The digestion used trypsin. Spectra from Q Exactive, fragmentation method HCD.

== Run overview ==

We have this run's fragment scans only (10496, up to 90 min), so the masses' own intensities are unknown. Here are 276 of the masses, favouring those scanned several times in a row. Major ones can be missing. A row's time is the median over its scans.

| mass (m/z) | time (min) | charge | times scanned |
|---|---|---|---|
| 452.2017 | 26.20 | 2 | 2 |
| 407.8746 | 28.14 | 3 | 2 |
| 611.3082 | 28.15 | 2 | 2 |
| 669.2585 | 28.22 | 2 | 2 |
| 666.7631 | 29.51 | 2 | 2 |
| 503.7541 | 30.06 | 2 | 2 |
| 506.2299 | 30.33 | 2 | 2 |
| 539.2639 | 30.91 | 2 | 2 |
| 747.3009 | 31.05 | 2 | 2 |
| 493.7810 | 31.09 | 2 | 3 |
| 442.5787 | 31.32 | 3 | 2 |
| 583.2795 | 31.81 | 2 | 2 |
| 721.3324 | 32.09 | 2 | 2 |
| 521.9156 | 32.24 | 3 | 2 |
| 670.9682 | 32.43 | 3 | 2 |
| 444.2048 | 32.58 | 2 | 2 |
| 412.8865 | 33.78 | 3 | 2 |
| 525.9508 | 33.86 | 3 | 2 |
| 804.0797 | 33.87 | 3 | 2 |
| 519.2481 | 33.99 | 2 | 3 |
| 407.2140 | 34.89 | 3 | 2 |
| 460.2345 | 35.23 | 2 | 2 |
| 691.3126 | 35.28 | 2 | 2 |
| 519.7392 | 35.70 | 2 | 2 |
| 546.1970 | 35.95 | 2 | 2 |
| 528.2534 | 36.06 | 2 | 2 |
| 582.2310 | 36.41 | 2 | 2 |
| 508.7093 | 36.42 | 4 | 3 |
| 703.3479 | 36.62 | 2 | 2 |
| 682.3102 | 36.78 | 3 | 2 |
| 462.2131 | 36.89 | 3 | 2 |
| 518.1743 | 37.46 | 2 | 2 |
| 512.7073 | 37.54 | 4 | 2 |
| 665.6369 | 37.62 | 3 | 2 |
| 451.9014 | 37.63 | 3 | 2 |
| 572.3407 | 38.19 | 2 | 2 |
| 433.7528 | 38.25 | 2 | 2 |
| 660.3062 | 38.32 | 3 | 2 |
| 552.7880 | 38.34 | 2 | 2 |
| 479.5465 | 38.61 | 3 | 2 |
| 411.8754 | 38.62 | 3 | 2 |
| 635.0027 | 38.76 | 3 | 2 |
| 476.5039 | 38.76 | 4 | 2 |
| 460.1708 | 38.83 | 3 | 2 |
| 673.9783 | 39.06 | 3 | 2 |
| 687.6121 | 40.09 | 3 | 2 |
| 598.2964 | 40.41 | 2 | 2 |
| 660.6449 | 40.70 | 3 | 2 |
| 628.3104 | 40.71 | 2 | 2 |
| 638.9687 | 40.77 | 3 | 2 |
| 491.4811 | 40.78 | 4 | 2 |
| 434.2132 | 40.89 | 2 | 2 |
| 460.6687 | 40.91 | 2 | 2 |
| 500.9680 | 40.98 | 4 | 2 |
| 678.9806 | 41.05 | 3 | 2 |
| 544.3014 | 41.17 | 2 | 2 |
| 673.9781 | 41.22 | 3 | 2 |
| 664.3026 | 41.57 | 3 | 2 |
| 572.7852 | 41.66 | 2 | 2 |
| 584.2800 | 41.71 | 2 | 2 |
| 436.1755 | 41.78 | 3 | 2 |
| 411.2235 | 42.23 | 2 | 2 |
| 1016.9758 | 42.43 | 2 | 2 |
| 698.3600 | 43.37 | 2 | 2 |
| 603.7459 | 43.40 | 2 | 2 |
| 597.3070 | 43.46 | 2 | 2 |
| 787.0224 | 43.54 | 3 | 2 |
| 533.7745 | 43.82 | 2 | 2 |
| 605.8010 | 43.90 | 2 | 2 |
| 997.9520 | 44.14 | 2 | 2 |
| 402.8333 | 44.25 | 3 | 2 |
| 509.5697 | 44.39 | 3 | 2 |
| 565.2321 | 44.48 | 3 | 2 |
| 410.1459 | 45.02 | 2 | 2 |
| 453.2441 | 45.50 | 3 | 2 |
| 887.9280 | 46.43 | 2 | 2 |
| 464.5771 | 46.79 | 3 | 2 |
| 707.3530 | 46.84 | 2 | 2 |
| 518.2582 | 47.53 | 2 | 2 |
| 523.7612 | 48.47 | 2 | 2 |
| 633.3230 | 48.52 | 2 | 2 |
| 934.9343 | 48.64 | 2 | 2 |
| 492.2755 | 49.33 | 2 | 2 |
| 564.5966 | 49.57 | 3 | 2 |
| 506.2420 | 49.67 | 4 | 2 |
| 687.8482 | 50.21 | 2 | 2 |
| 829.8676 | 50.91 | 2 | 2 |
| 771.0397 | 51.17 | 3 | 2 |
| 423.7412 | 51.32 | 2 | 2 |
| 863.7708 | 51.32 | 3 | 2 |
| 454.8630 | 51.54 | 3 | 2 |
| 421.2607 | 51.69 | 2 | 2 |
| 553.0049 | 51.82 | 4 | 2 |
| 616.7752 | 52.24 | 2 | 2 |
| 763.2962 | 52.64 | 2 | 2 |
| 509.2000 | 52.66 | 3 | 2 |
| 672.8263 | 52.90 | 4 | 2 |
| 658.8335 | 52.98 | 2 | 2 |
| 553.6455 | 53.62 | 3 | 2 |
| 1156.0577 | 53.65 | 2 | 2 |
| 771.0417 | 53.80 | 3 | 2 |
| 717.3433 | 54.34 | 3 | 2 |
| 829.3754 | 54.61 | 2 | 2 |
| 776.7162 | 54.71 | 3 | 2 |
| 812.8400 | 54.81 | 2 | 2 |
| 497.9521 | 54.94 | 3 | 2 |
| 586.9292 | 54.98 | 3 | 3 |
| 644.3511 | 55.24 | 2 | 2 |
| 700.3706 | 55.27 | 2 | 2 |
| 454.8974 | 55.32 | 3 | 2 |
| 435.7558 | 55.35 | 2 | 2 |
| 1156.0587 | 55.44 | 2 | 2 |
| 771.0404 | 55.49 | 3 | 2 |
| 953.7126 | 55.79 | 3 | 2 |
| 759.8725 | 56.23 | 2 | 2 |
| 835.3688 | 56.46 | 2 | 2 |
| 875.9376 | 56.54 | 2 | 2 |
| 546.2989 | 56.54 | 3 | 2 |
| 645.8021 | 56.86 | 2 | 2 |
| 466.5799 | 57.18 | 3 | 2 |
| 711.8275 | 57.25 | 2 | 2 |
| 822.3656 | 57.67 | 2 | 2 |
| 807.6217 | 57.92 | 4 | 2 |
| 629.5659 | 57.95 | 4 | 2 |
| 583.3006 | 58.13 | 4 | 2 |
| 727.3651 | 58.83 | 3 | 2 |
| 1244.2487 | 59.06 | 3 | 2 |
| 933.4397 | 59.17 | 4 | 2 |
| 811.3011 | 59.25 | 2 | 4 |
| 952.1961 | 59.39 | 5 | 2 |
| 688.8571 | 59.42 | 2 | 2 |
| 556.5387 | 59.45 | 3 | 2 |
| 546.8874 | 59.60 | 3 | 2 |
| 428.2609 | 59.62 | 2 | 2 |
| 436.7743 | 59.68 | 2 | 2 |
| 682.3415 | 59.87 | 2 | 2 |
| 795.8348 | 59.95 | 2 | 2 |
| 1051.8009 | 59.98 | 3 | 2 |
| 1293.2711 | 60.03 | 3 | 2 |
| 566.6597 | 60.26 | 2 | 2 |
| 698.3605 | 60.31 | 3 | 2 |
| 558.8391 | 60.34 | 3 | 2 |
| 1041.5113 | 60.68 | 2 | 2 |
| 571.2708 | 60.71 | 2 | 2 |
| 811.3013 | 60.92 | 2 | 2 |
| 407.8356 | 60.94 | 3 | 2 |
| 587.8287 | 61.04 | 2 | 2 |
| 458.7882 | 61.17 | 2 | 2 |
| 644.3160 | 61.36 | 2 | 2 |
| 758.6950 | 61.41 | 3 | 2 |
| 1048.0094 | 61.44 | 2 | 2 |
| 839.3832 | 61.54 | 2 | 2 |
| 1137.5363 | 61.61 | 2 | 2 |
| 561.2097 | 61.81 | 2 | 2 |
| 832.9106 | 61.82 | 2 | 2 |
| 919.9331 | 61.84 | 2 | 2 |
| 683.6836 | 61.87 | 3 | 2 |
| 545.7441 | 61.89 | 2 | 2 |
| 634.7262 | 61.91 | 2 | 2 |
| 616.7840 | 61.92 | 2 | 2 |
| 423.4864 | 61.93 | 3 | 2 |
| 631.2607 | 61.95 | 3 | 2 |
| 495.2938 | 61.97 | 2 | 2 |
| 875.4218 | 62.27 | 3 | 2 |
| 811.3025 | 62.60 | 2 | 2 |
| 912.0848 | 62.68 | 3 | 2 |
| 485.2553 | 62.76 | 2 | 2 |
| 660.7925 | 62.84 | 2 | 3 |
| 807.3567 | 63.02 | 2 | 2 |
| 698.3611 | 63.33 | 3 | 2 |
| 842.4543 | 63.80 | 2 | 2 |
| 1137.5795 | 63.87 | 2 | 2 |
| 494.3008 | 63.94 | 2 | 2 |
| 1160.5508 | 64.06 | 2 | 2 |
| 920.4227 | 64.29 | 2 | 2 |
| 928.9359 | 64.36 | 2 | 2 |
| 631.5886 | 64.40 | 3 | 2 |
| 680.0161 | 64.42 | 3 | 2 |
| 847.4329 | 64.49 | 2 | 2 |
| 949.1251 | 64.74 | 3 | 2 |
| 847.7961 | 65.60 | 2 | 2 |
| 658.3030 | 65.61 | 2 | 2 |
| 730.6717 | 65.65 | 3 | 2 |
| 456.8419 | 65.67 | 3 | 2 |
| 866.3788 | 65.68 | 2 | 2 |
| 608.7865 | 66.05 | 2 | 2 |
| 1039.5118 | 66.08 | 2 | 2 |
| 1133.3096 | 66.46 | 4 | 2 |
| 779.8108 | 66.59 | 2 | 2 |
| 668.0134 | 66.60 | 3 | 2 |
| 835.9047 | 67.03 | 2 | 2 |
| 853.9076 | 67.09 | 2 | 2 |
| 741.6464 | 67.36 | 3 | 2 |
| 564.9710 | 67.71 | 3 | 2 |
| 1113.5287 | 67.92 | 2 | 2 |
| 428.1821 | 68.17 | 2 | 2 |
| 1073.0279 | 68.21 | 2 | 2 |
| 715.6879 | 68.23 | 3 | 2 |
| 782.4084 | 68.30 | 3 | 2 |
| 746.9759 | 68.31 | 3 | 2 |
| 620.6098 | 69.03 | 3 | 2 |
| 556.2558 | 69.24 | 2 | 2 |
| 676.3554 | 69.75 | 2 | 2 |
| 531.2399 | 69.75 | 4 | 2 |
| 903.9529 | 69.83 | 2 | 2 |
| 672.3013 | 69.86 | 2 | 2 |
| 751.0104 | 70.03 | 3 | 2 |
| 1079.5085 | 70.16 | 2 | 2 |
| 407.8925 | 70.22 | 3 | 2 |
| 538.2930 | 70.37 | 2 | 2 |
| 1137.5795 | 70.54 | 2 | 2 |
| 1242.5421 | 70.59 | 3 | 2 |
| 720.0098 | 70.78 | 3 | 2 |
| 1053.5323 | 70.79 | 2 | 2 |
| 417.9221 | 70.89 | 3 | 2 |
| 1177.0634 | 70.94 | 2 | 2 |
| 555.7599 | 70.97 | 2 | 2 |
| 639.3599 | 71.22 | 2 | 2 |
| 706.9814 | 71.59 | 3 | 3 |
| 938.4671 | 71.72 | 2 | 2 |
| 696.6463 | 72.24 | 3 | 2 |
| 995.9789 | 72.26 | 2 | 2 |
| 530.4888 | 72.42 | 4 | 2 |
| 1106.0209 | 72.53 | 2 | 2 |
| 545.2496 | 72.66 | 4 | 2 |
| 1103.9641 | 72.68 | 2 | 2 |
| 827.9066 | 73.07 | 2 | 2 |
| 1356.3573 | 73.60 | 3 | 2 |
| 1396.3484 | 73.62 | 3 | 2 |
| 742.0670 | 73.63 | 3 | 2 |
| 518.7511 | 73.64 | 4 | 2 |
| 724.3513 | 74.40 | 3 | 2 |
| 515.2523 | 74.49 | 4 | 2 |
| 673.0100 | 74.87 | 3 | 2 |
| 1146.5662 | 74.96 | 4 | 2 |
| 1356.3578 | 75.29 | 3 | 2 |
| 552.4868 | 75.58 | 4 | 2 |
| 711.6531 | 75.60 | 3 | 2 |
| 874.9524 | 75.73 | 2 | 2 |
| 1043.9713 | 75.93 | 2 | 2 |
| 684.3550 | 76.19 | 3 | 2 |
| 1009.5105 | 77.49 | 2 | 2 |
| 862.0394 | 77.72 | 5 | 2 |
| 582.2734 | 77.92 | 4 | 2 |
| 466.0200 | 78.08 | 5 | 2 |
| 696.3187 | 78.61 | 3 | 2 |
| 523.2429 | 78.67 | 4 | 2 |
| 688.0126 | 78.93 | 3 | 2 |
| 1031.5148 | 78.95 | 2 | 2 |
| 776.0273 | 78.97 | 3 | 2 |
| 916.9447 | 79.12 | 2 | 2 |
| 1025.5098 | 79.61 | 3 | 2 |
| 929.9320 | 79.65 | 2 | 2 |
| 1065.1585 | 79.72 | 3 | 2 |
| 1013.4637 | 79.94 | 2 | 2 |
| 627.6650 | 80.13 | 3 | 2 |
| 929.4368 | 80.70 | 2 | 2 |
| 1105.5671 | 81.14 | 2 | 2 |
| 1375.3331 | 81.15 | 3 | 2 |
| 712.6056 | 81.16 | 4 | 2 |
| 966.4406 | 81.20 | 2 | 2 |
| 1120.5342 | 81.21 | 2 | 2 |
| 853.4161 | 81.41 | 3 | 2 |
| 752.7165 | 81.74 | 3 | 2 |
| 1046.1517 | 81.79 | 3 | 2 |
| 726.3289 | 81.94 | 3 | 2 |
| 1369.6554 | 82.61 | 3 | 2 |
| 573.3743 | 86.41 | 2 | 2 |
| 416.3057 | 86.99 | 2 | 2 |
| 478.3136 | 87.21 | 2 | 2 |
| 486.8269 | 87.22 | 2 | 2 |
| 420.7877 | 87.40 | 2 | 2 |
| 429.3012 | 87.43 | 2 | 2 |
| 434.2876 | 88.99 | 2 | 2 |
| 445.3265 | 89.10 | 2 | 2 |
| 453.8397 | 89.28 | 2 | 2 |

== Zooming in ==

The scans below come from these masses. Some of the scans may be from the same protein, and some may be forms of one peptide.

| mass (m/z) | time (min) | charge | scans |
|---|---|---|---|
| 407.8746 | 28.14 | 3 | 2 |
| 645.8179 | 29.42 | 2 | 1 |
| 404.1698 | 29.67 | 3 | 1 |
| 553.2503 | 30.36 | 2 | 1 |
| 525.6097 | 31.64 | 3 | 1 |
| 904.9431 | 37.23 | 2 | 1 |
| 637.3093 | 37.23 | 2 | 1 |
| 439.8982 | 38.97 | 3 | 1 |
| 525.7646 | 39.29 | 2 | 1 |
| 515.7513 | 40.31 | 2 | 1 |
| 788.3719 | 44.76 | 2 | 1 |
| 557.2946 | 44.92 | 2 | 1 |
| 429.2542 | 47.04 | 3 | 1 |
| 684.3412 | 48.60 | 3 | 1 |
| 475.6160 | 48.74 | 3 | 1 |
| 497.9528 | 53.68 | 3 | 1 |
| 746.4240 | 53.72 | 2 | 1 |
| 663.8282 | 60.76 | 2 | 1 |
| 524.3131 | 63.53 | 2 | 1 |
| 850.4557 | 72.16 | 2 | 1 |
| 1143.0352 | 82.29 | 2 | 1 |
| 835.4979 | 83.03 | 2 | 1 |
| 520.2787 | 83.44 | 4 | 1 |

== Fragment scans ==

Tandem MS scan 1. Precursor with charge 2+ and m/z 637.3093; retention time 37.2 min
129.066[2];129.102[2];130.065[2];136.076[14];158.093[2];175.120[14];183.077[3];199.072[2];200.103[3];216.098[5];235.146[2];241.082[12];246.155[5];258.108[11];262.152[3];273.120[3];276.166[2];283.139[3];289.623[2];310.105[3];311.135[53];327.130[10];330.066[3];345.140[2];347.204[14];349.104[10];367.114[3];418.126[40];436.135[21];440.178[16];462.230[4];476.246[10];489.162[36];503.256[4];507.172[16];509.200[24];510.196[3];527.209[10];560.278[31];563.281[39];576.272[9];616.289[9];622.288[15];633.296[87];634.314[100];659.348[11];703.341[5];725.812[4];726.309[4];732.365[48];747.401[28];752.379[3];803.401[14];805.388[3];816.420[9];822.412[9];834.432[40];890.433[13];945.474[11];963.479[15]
Identified fragments:
y(1)-NH3: 158.093
y(1): 175.120
b(2): 183.077
internal AQ: 200.103
internal QE: 258.108
y(2): 276.166
a(3): 283.139
b(3): 311.135
internal QES-H2O: 327.130
internal QES: 345.140
y(3): 347.204
b(4): 440.178
y(4): 476.246
b(5)-H2O: 509.200
b(5): 527.209
y(5): 563.281
b(6)-H2O: 622.288
y(6): 634.314
y(7): 747.401
y(8)-H2O: 816.420
y(8): 834.432
y(9)-H2O: 945.474
y(9): 963.479
Putative peptide: (pyro)-QAQESIASEATR
Assignment confidence: probable, 90%

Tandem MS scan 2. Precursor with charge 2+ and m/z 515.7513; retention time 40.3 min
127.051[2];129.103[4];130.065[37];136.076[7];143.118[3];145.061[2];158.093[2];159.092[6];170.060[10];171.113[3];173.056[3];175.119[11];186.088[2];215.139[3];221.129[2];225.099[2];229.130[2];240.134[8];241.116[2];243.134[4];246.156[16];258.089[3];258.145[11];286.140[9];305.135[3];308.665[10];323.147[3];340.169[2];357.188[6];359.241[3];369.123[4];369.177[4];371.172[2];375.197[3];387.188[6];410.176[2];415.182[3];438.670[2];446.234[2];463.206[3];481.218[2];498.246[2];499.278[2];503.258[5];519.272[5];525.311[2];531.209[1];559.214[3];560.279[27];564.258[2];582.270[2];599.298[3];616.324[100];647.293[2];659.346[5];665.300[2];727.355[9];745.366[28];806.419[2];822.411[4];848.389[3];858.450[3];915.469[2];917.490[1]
Identified fragments:
internal GI-CO: 143.118
a(2): 145.061
y(1)-NH3: 158.093
internal GI: 171.113
b(2): 173.056
y(1): 175.119
internal IE-CO: 215.139
y(2)-NH3: 229.130
internal IE: 243.134
y(2): 246.156
internal PC(cam): 258.089
a(3): 258.145
b(3): 286.140
y(5) 2+: 308.665
y(3): 359.241
internal PC(cam)I: 371.172
a(4): 387.188
b(4): 415.182
y(4): 519.272
y(5)-NH3: 599.298
y(5): 616.324
y(6)-H2O: 727.355
y(6): 745.366
y(7): 858.450
y(8): 915.469
Putative peptide: N(deam)GIEPC(cam)IAR
Assignment confidence: confident, 99%

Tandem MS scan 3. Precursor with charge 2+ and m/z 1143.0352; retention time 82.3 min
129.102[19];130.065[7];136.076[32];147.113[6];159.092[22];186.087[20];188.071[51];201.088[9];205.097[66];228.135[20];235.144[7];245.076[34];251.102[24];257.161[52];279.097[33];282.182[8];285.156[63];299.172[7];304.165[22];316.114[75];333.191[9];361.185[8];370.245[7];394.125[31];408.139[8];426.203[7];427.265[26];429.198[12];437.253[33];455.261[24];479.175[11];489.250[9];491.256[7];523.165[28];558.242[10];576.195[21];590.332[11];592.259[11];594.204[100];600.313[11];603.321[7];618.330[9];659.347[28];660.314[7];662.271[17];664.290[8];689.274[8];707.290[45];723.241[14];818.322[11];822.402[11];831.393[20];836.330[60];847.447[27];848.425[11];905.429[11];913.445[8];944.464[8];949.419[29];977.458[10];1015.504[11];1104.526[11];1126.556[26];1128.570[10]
Identified fragments:
immonium Y: 136.076
immonium W: 159.092
internal AN: 186.087
internal EA: 201.088
y(1): 205.097
internal GLG: 228.135
internal DE: 245.076
a(2): 251.102
b(2): 279.097
internal GAGV: 285.156
internal IAN: 299.172
y(2): 304.165
internal DEA: 316.114
y(3): 361.185
b(3): 394.125
internal YDE: 408.139
internal DEAI: 429.198
internal YDEA: 479.175
y(5): 489.250
b(4): 523.165
b(5)-H2O: 576.195
b(5): 594.204
y(7): 659.347
b(6)-H2O: 689.274
b(6): 707.290
b(7)-H2O: 818.322
y(8): 822.402
b(7): 836.330
b(8): 949.419
Putative peptide: DYDEAIEIANDTLYGLGAGVW
Assignment confidence: confident, 99%

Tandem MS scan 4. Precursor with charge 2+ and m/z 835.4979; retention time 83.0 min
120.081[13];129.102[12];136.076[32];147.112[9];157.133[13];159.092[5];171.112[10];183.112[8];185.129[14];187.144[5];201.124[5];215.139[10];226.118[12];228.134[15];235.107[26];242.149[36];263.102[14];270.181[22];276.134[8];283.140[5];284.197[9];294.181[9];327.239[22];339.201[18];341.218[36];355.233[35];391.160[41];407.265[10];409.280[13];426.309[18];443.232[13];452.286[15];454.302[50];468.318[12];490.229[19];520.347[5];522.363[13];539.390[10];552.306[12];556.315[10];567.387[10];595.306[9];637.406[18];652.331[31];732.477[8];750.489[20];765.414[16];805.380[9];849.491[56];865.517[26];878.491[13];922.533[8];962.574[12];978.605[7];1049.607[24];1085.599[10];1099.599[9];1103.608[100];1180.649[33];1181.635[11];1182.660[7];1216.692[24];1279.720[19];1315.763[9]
Identified fragments:
immonium Y: 136.076
a(2): 157.133
b(2): 185.129
b(3): 242.149
internal GLV: 270.181
internal IGL: 284.197
a(4): 327.239
internal LPQ: 339.201
b(4): 355.233
a(5): 426.309
internal LPQL: 452.286
b(5): 454.302
a(6): 539.390
y(10) 2+: 552.306
b(6): 567.387
y(5): 595.306
internal PQLLGK: 637.406
y(6): 652.331
y(7): 765.414
y(8): 878.491
y(10)-H2O: 1085.599
y(10): 1103.608
y(11): 1216.692
y(12): 1315.763
Putative peptide: AIGLVLPQLLGKLDGY
Assignment confidence: confident, 99%

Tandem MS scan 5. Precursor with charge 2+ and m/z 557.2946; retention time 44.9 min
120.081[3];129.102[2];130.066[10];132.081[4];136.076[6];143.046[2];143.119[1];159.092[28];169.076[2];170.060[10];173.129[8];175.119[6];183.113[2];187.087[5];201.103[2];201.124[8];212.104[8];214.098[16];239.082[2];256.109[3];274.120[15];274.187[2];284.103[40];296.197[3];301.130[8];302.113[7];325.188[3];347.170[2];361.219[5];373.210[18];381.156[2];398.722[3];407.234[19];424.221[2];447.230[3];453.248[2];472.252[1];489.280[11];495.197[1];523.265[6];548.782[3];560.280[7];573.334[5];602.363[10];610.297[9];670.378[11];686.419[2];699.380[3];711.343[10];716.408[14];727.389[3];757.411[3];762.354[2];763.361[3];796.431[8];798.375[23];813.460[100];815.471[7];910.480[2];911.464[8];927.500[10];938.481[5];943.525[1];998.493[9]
Identified fragments:
immonium W: 159.092
y(1): 175.119
internal NP: 212.104
y(2): 274.187
b(2)-NH3: 284.103
b(2): 301.130
internal PNI: 325.188
y(3): 361.219
b(3)-NH3: 381.156
y(7)-NH3 2+: 398.722
y(7) 2+: 407.234
internal PNIQ: 453.248
y(4)-NH3: 472.252
y(4): 489.280
b(4)-NH3: 495.197
precursor-NH3 2+: 548.782
y(5): 602.363
y(6)-NH3: 699.380
y(6): 716.408
y(7)-NH3: 796.431
y(7): 813.460
y(8)-NH3: 910.480
y(8): 927.500
Putative peptide: WNPNIQSVR
Assignment confidence: confident, 99%
Likely interfering peptide: ISISTSGGSFR (2+), giving b(2) 201.124, y(5) 523.265, y(6) 610.297, y(7) 711.343, y(8) 798.375, y(9) 911.464, y(10) 998.493

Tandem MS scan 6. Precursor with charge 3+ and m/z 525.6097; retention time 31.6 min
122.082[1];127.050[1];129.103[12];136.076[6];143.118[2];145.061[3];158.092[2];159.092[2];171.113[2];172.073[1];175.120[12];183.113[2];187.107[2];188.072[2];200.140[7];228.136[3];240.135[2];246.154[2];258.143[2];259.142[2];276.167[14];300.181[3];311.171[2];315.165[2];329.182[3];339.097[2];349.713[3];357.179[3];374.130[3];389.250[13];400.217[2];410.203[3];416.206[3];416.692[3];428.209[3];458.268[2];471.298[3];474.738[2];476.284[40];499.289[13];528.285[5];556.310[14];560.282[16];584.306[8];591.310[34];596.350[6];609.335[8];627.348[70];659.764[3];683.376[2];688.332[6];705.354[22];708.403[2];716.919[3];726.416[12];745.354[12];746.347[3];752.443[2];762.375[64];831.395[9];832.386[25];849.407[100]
Identified fragments:
internal SG-H2O: 127.050
internal AV-CO: 143.118
internal SG: 145.061
y(1)-NH3: 158.092
internal AV: 171.113
internal GN: 172.073
y(1): 175.120
b(2)-NH3: 183.113
internal VS: 187.107
b(2): 200.140
internal AVG: 228.136
internal KE-H2O: 240.135
internal KE: 258.143
y(2)-NH3: 259.142
y(2): 276.167
b(3)-H2O: 311.171
internal GAVS: 315.165
b(3): 329.182
internal EAVG: 357.179
internal SGND: 374.130
y(3): 389.250
b(4): 400.217
y(8)-H2O 2+: 416.206
y(8)-NH3 2+: 416.692
y(4)-H2O: 458.268
y(9) 2+: 474.738
y(4): 476.284
b(5): 499.289
b(6): 556.310
y(5): 591.310
b(7)-H2O: 609.335
b(7): 627.348
y(6): 705.354
b(8)-H2O: 708.403
b(8): 726.416
y(7)-NH3: 745.354
y(7): 762.375
y(8)-H2O: 831.395
y(8)-NH3: 832.386
y(8): 849.407
Putative peptide: AKEAVGAVSGNDSLTR
Assignment confidence: confident, 99%

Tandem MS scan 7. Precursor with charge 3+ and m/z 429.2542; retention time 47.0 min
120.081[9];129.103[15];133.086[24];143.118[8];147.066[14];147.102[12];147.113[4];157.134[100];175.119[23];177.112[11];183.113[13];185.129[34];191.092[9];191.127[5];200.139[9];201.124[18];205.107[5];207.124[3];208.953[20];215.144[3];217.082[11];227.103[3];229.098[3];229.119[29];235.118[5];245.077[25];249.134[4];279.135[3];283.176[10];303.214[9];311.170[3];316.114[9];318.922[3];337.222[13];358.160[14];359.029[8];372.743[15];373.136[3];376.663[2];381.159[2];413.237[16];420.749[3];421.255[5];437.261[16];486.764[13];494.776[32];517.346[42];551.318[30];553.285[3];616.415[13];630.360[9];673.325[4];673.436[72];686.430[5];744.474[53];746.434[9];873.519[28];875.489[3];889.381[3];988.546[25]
Identified fragments:
a(2): 157.134
y(1): 175.119
internal VT-H2O: 183.113
b(2): 185.129
y(3)-NH3 2+: 200.139
internal VT: 201.124
internal DE-CO: 217.082
internal LD: 229.119
internal DE: 245.077
y(2): 303.214
internal DEA: 316.114
y(6) 2+: 337.222
internal LDE: 358.160
y(7) 2+: 372.743
internal DEAG: 373.136
b(4): 413.237
y(8) 2+: 437.261
y(9) 2+: 494.776
y(4): 517.346
y(10) 2+: 551.318
y(5): 616.415
y(6): 673.436
y(7): 744.474
y(8): 873.519
y(9): 988.546
Putative peptide: AILDEAGVTIKR
Assignment confidence: confident, 99%

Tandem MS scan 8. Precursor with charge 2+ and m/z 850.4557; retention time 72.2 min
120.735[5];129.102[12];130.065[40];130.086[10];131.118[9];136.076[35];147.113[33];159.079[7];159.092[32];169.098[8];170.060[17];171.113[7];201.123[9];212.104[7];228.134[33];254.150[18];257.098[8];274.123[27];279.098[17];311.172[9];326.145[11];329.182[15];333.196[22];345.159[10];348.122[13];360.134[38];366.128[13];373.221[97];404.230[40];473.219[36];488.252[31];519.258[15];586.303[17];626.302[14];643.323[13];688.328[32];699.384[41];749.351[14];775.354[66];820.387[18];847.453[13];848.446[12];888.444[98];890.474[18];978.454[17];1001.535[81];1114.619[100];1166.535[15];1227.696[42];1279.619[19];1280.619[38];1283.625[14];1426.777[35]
Identified fragments:
internal LS: 201.123
b(2): 274.123
b(3): 345.159
internal C(cam)AQ: 360.134
y(3): 373.221
b(4): 473.219
y(4): 488.252
b(5): 586.303
y(6): 688.328
b(6): 699.384
y(7): 775.354
y(8): 888.444
y(9): 1001.535
y(10): 1114.619
y(11): 1227.696
y(13): 1426.777
Putative peptide: LC(cam)AQILLLSAEDPTR
Assignment confidence: confident, 99%

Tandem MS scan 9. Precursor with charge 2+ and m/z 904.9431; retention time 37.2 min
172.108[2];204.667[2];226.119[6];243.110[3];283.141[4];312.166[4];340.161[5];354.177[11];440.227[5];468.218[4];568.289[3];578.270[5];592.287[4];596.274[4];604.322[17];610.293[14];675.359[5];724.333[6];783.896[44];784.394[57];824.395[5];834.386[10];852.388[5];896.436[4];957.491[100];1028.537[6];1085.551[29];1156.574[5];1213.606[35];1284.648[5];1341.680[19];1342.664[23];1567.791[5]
Identified fragments:
internal GAP: 226.119
b(4): 243.110
internal GGAP: 283.141
a(5): 312.166
b(5): 340.161
internal PGAGA: 354.177
a(7): 440.227
b(7): 468.218
a(9): 568.289
b(9)-H2O: 578.270
b(9): 596.274
y(6): 604.322
y(7): 675.359
b(11): 724.333
y(20) 2+: 783.896
y(20) 2+ isotope: 784.394
b(13)-H2O: 834.386
b(13): 852.388
precursor-NH3 2+: 896.436
y(11): 957.491
y(12): 1028.537
y(13): 1085.551
y(14): 1156.574
y(15): 1213.606
y(16): 1284.648
y(17): 1341.680
Putative peptide: GGGAPGAGAGAGAPGGAAPAGGFR
Assignment confidence: probable, 90%

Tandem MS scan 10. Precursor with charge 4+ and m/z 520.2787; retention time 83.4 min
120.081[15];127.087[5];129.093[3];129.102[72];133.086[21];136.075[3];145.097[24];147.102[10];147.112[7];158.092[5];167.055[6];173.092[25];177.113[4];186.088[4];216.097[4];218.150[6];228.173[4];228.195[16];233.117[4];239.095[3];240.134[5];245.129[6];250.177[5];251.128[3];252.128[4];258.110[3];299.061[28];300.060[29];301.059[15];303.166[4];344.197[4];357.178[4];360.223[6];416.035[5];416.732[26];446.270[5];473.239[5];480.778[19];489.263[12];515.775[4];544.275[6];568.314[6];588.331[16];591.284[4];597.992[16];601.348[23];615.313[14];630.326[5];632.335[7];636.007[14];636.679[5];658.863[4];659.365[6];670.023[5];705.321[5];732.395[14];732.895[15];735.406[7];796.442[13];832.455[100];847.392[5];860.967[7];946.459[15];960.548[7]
Identified fragments:
immonium F: 120.081
y(1)-H2O: 129.102
y(3) 2+: 145.097
y(1): 147.112
internal NA-CO: 158.092
b(2): 173.092
internal NA: 186.088
internal TN: 216.097
y(2): 218.150
internal PF: 245.129
internal DAA: 258.110
internal PFV: 344.197
internal DAAV: 357.178
y(4): 360.223
y(8) 2+: 416.732
internal PFVE: 473.239
y(9) 2+: 480.778
y(5): 489.263
precursor-H2O 4+: 515.775
internal PFVEA: 544.275
y(6): 588.331
y(17) 3+: 597.992
y(12) 2+: 601.348
b(6): 615.313
y(18) 3+: 636.007
y(13) 2+: 658.863
y(13) 2+ isotope: 659.365
y(14) 2+: 732.395
y(14) 2+ isotope: 732.895
y(7): 735.406
y(15) 2+: 796.442
y(8): 832.455
y(16) 2+: 860.967
y(9): 960.548
Putative peptide: ATNAEKFDAAVKPFVEAAAK
Assignment confidence: confident, 99%

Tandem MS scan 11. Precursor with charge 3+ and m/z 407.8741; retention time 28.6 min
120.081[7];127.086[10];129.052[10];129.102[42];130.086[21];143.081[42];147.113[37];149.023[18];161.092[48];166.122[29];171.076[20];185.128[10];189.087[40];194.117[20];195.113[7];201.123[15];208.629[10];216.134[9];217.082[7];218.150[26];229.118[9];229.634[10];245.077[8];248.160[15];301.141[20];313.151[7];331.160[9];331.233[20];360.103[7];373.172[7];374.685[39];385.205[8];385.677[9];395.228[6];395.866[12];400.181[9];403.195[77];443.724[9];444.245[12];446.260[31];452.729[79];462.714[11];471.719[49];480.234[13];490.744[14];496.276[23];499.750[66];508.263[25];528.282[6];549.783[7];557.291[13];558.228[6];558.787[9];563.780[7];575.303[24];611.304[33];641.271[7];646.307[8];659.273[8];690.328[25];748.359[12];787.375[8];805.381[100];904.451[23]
Identified fragments:
y(1)-H2O: 129.102
y(1)-NH3: 130.086
y(1): 147.113
y(3) 2+: 166.122
y(2)-NH3: 201.123
b(2): 216.134
y(2): 218.150
b(3)-H2O: 313.151
b(3): 331.160
y(3): 331.233
internal DED: 360.103
b(4): 444.245
y(4): 446.260
y(5)-H2O: 557.291
y(5): 575.303
b(6): 646.307
y(6): 690.328
Putative peptide: SKDLSDEDLAK via the M+1 peak
Assignment confidence: confident, 99%

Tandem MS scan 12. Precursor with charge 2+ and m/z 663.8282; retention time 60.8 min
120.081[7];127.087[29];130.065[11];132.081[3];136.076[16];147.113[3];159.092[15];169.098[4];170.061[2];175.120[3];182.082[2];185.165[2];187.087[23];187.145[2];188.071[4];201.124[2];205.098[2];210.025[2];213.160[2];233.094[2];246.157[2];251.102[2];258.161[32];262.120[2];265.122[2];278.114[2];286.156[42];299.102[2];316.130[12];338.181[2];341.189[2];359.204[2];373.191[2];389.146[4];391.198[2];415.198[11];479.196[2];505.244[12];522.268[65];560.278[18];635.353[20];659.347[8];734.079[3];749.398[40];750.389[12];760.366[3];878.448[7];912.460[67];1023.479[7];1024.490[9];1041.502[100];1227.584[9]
Identified fragments:
immonium Y: 136.076
immonium W: 159.092
y(1): 182.082
a(2): 258.161
internal YN: 278.114
b(2): 286.156
internal WE: 316.130
y(2): 338.181
internal YNL: 391.198
b(3): 415.198
internal WEY: 479.196
y(4)-NH3: 505.244
y(4): 522.268
y(5): 635.353
y(6): 749.398
y(7): 912.460
y(8): 1041.502
y(9): 1227.584
Putative peptide: VWEYNLPSRY
Assignment confidence: confident, 99%

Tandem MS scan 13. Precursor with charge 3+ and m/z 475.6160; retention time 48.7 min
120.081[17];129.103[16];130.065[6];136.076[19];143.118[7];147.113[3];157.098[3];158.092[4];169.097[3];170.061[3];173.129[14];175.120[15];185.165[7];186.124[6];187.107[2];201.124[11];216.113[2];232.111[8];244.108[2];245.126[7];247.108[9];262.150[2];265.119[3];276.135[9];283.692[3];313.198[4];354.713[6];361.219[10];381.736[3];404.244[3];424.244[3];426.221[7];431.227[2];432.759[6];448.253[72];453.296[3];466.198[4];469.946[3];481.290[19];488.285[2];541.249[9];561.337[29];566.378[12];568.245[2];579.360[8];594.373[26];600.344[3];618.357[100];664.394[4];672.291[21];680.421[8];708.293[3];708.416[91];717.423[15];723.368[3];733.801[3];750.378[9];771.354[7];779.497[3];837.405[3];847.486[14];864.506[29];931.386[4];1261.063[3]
Identified fragments:
a(2): 129.103
b(2): 157.098
y(1)-NH3: 158.092
internal PA: 169.097
internal IS-CO: 173.129
y(1): 175.120
internal SV: 187.107
internal IS: 201.124
y(4)-NH3 2+: 216.113
y(2)-NH3: 245.126
y(2): 262.150
b(3): 313.198
b(7) 2+: 354.713
y(3): 361.219
b(8) 2+: 404.244
b(9)-NH3 2+: 424.244
y(4)-NH3: 431.227
b(9) 2+: 432.759
y(4): 448.253
a(5): 453.296
precursor-NH3 3+: 469.946
b(5): 481.290
y(5): 561.337
a(6): 566.378
b(6): 594.373
y(6)-H2O: 600.344
y(6): 618.357
a(7): 680.421
b(7): 708.416
y(7): 717.423
b(9)-NH3: 847.486
b(9): 864.506
Putative peptide: GVRPAINVGISVSR
Assignment confidence: confident, 99%

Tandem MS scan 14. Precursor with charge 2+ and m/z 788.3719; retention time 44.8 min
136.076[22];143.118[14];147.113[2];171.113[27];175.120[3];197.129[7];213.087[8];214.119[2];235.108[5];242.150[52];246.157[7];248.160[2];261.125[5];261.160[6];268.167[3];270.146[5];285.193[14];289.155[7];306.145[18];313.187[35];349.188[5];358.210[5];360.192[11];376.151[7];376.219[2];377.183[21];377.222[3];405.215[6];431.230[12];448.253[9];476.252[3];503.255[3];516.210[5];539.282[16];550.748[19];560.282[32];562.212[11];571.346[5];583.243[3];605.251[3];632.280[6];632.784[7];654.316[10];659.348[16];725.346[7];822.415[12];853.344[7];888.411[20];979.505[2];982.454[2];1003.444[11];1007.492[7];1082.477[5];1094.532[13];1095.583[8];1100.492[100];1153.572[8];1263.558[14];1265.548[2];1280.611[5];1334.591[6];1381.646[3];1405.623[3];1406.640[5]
Identified fragments:
immonium Y: 136.076
a(2): 143.118
y(1): 147.113
b(2): 171.113
internal PD: 213.087
internal AY: 235.108
b(3): 242.150
y(2): 248.160
internal YP: 261.125
a(4): 285.193
internal AAY: 306.145
b(4): 313.187
y(3)-H2O: 358.210
internal YPD: 376.151
y(3): 376.219
internal VAAY: 405.215
a(5): 448.253
b(5): 476.252
y(4): 539.282
y(9) 2+: 550.748
internal PDYAD: 562.212
y(10) 2+: 632.280
y(10) 2+ isotope: 632.784
y(5): 654.316
y(6): 725.346
y(7): 888.411
y(8): 1003.444
y(9)-H2O: 1082.477
y(9): 1100.492
y(10): 1263.558
y(11): 1334.591
y(12): 1405.623
Putative peptide: AVAAYPDYADYQTK
Assignment confidence: confident, 99%

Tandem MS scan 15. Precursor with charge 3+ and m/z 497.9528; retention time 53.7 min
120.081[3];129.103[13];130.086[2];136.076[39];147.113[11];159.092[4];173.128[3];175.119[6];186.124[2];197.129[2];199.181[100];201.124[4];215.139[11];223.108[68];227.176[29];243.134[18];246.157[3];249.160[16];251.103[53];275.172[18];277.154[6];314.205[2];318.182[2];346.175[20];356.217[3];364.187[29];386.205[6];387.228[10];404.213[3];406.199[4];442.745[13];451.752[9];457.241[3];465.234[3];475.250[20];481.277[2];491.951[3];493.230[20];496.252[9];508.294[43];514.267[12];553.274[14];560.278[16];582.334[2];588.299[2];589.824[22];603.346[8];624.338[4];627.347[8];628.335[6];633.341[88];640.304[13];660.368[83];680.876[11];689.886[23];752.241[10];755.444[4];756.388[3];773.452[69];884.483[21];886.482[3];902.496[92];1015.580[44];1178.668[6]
Identified fragments:
y(1)-H2O: 129.103
y(1)-NH3: 130.086
immonium Y: 136.076
y(1): 147.113
internal GK: 186.124
a(2): 199.181
y(2)-NH3: 201.124
internal IE-CO: 215.139
internal SY-CO: 223.108
b(2): 227.176
internal IE: 243.134
internal YI-CO: 249.160
internal SY: 251.103
y(3): 275.172
internal YI: 277.154
b(3): 314.205
internal LSY-H2O: 346.175
internal IEI: 356.217
internal LSY: 364.187
y(4)-H2O: 386.205
y(8) 2+: 387.228
y(4): 404.213
internal YIE: 406.199
y(9)-H2O 2+: 442.745
y(9) 2+: 451.752
y(5)-H2O: 457.241
y(5): 475.250
precursor-H2O 3+: 491.951
internal SYIE: 493.230
y(10) 2+: 508.294
y(11) 2+: 589.824
y(6): 603.346
y(12)-H2O 2+: 624.338
y(12) 2+: 633.341
y(7): 660.368
y(13)-H2O 2+: 680.876
y(13) 2+: 689.886
y(8)-H2O: 755.444
y(8): 773.452
y(9)-H2O: 884.483
y(9): 902.496
y(10): 1015.580
Putative peptide: ILSYIEIGKAEGAK
Assignment confidence: confident, 99%

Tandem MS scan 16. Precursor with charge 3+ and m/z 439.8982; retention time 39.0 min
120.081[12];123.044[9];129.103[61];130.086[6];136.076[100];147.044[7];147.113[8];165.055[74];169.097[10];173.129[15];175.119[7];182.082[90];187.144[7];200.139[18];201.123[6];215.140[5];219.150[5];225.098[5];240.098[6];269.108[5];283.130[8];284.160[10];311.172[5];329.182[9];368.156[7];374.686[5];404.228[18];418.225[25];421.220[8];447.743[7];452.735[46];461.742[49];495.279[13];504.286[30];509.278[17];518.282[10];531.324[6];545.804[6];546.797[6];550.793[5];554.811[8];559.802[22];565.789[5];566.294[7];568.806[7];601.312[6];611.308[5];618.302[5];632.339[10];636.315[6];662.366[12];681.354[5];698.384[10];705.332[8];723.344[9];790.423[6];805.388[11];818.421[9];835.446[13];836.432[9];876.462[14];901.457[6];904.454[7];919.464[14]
Identified fragments:
immonium Y: 136.076
internal SL-CO: 173.129
y(1): 182.082
internal LT-CO: 187.144
b(2): 200.139
internal SL: 201.123
internal LT: 215.140
internal HS: 225.098
y(2): 283.130
b(3)-H2O: 311.172
b(3): 329.182
b(7) 2+: 418.225
b(8)-H2O 2+: 452.735
b(8) 2+: 461.742
b(9)-H2O 2+: 509.278
b(9) 2+: 518.282
b(10)-H2O 2+: 559.802
b(10) 2+: 568.806
b(6)-NH3: 681.354
b(6): 698.384
b(7)-NH3: 818.421
b(7): 835.446
Putative peptide: AKEQQLHSLTY
Assignment confidence: confident, 99%

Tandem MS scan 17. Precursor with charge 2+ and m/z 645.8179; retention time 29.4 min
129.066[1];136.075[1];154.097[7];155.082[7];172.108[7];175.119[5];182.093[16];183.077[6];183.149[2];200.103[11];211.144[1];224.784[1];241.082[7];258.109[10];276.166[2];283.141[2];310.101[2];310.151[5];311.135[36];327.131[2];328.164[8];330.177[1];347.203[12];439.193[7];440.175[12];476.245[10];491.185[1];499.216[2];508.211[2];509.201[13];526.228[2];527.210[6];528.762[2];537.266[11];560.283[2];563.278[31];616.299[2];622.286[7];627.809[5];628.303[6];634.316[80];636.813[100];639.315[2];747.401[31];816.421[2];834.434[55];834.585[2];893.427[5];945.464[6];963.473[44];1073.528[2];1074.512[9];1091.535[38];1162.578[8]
Relative to scan 1, the neutral mass is about 17.02 Da heavier. Recurring here: that scan's y(2), y(3), y(4), y(5), y(6), y(7), y(8) and y(9).
Identified fragments:
a(2): 172.108
y(1): 175.119
b(2)-H2O: 182.093
b(2)-NH3: 183.077
b(2): 200.103
internal QE: 258.109
y(2): 276.166
b(3)-H2O: 310.151
b(3)-NH3: 311.135
b(3): 328.164
y(3)-NH3: 330.177
y(3): 347.203
b(4)-H2O: 439.193
b(4)-NH3: 440.175
y(4): 476.245
b(5)-H2O: 526.228
b(5)-NH3: 527.210
y(10)-H2O 2+: 537.266
y(5): 563.278
y(6)-H2O: 616.299
y(6): 634.316
precursor-H2O 2+: 636.813
b(6)-H2O: 639.315
y(7): 747.401
y(8)-H2O: 816.421
y(8): 834.434
y(9)-H2O: 945.464
y(9): 963.473
y(10)-H2O: 1073.528
y(10)-NH3: 1074.512
y(10): 1091.535
y(11): 1162.578
Putative peptide: QAQESIASEATR
Assignment confidence: confident, 99%

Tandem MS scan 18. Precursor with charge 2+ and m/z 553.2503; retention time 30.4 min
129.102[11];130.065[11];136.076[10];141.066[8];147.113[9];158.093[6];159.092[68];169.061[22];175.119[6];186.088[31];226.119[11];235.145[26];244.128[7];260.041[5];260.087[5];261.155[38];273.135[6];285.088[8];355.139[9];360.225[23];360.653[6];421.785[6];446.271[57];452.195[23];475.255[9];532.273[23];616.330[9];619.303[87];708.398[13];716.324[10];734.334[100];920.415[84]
Identified fragments:
y(1)-H2O: 129.102
y(1): 147.113
a(2): 158.093
immonium W: 159.092
b(2)-NH3: 169.061
b(2): 186.088
y(2)-NH3: 244.128
internal DSG: 260.087
y(2): 261.155
b(3)-NH3: 355.139
y(3): 360.225
y(8)-NH3 2+: 452.195
y(4): 475.255
y(5): 532.273
y(6): 619.303
y(7)-H2O: 716.324
y(7): 734.334
y(8): 920.415
Putative peptide: ANWDSGDVNK
Assignment confidence: confident, 99%

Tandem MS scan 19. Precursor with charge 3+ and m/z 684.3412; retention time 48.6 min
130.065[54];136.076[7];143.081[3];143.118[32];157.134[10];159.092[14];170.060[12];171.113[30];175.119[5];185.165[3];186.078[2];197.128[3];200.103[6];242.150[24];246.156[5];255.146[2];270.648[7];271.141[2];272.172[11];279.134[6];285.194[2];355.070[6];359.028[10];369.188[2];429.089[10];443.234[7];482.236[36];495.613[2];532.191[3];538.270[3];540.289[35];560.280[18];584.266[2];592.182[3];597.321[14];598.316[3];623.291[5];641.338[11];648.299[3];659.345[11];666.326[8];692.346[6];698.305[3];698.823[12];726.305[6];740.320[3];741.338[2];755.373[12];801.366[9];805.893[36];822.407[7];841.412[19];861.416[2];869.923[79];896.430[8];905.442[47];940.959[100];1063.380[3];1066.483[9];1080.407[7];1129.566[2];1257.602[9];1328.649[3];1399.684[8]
Identified fragments:
immonium Y: 136.076
internal AA: 143.081
a(2): 143.118
b(2): 171.113
y(1): 175.119
internal AAG: 200.103
b(3): 242.150
internal AAGA: 271.141
y(4): 482.236
y(11) 2+: 648.299
y(12) 2+: 698.823
y(6): 726.305
y(13) 2+: 755.373
y(14) 2+: 805.893
y(15) 2+: 841.412
y(16)-NH3 2+: 861.416
y(16) 2+: 869.923
y(17)-H2O 2+: 896.430
y(17) 2+: 905.442
y(18) 2+: 940.959
Putative peptide: AVAAGATITQGLRDEDYGSR
Assignment confidence: confident, 99%

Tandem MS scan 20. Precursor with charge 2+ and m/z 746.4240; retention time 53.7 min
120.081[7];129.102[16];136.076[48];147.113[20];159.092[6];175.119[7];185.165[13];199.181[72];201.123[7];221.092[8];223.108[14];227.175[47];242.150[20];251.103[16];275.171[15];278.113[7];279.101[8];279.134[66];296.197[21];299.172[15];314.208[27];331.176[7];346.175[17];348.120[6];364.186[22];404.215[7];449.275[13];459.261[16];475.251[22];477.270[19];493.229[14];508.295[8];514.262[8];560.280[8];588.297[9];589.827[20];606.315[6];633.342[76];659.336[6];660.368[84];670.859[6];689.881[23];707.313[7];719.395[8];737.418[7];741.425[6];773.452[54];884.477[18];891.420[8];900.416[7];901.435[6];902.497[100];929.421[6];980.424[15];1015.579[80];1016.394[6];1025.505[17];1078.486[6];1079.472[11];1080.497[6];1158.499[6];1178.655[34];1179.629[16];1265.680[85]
Same neutral mass as scan 15, in a different charge state and at about the same time. Shared peaks include that scan's y(7), y(8), y(9), y(10), y(10) 2+, y(11) 2+, y(12) 2+ and y(13) 2+.
Identified fragments:
y(1)-H2O: 129.102
immonium Y: 136.076
y(1): 147.113
a(2): 199.181
y(2)-NH3: 201.123
internal SY-CO: 223.108
b(2): 227.175
internal SY: 251.103
y(3): 275.171
b(3)-H2O: 296.197
b(3): 314.208
internal LSY-H2O: 346.175
internal LSY: 364.186
y(4): 404.215
a(4): 449.275
b(4)-H2O: 459.261
y(5): 475.251
b(4): 477.270
internal SYIE: 493.229
y(10) 2+: 508.295
y(11) 2+: 589.827
y(12) 2+: 633.342
y(7): 660.368
y(13) 2+: 689.881
b(6): 719.395
precursor-H2O 2+: 737.418
y(8): 773.452
y(9)-H2O: 884.477
y(9): 902.497
y(10): 1015.579
y(11): 1178.655
y(12): 1265.680
Putative peptide: ILSYIEIGKAEGAK
Assignment confidence: confident, 99%

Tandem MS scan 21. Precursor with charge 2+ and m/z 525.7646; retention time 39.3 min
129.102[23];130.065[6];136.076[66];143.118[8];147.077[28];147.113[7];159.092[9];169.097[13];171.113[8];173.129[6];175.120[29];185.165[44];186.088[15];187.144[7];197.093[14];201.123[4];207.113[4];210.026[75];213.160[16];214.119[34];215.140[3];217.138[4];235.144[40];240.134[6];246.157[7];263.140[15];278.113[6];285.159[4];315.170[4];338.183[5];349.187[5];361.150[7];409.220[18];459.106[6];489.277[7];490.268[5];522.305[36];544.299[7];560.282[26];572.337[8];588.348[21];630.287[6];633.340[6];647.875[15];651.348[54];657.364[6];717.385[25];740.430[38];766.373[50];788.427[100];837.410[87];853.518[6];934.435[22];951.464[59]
Identified fragments:
immonium Y: 136.076
y(1): 175.120
internal NA: 186.088
b(2)-NH3: 197.093
b(2): 214.119
b(3): 285.159
y(2): 338.183
y(3): 409.220
y(4): 522.305
y(5)-H2O: 633.340
y(5): 651.348
y(6): 766.373
y(7): 837.410
y(8)-NH3: 934.435
y(8): 951.464
Putative peptide: VNADELAYR
Assignment confidence: confident, 99%

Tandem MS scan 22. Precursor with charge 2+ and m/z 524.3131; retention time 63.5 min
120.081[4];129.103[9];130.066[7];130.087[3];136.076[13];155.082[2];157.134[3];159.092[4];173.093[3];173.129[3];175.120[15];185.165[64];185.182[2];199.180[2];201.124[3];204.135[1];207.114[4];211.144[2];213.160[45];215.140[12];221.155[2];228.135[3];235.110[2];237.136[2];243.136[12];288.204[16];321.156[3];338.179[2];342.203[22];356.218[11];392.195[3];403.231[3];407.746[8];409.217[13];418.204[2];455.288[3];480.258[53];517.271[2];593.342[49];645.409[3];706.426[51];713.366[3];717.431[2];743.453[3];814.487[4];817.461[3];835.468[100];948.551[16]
Identified fragments:
immonium Y: 136.076
y(1): 175.120
a(2): 185.165
internal AY-CO: 207.114
b(2): 213.160
internal LE-CO: 215.140
internal AY: 235.110
internal LE: 243.136
y(2)-NH3: 321.156
b(3): 342.203
internal LEL: 356.218
y(3)-NH3: 392.195
y(3): 409.217
b(4): 455.288
y(4): 480.258
y(5): 593.342
y(6): 706.426
y(7)-H2O: 817.461
y(7): 835.468
y(8): 948.551
Putative peptide: VLELIAAYR
Assignment confidence: confident, 99%

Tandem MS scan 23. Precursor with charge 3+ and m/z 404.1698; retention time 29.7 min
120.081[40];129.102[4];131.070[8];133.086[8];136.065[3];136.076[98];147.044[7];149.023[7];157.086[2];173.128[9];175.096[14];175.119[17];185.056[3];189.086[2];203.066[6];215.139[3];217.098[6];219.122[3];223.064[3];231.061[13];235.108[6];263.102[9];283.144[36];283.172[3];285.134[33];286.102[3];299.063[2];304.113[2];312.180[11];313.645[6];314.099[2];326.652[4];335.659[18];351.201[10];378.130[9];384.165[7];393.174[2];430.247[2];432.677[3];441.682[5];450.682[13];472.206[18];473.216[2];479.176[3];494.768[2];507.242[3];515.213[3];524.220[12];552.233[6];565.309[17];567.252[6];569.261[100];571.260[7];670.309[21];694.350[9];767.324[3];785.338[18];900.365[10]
Identified fragments:
immonium F: 120.081
immonium Y: 136.076
y(1): 175.119
internal DD-CO: 203.066
internal DD: 231.061
internal FD-CO: 235.108
internal FD: 263.102
a(2): 283.144
y(4) 2+: 285.134
y(2): 312.180
y(5)-H2O 2+: 326.652
y(5) 2+: 335.659
internal FDD: 378.130
y(6)-H2O 2+: 384.165
y(6) 2+: 393.174
y(7)-H2O 2+: 441.682
y(7) 2+: 450.682
y(3): 472.206
internal FDDT: 479.176
y(8)-H2O 2+: 515.213
y(8) 2+: 524.220
y(4)-NH3: 552.233
y(4): 569.261
y(5): 670.309
y(6)-H2O: 767.324
y(6): 785.338
y(7): 900.365
Putative peptide: YFDDTPC(cam)HR
Assignment confidence: confident, 99%

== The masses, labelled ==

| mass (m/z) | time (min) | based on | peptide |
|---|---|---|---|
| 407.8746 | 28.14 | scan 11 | SKDLSDEDLAK via the M+1 peak |
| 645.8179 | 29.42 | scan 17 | QAQESIASEATR |
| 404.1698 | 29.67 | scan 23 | YFDDTPC(cam)HR |
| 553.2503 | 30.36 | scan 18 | ANWDSGDVNK |
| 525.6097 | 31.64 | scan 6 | AKEAVGAVSGNDSLTR |
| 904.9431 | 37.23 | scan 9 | GGGAPGAGAGAGAPGGAAPAGGFR |
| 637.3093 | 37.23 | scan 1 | (pyro)-QAQESIASEATR |
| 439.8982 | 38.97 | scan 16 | AKEQQLHSLTY |
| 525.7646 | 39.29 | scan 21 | VNADELAYR |
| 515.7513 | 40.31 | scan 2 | N(deam)GIEPC(cam)IAR |
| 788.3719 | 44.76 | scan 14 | AVAAYPDYADYQTK |
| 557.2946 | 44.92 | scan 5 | WNPNIQSVR |
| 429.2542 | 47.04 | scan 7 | AILDEAGVTIKR |
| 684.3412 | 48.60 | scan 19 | AVAAGATITQGLRDEDYGSR |
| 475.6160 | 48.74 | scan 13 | GVRPAINVGISVSR |
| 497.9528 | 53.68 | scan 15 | ILSYIEIGKAEGAK |
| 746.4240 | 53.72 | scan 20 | ILSYIEIGKAEGAK |
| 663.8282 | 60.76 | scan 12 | VWEYNLPSRY |
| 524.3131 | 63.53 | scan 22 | VLELIAAYR |
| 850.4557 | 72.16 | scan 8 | LC(cam)AQILLLSAEDPTR |
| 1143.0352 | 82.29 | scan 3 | DYDEAIEIANDTLYGLGAGVW |
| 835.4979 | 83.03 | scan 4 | AIGLVLPQLLGKLDGY |
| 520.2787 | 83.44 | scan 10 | ATNAEKFDAAVKPFVEAAAK |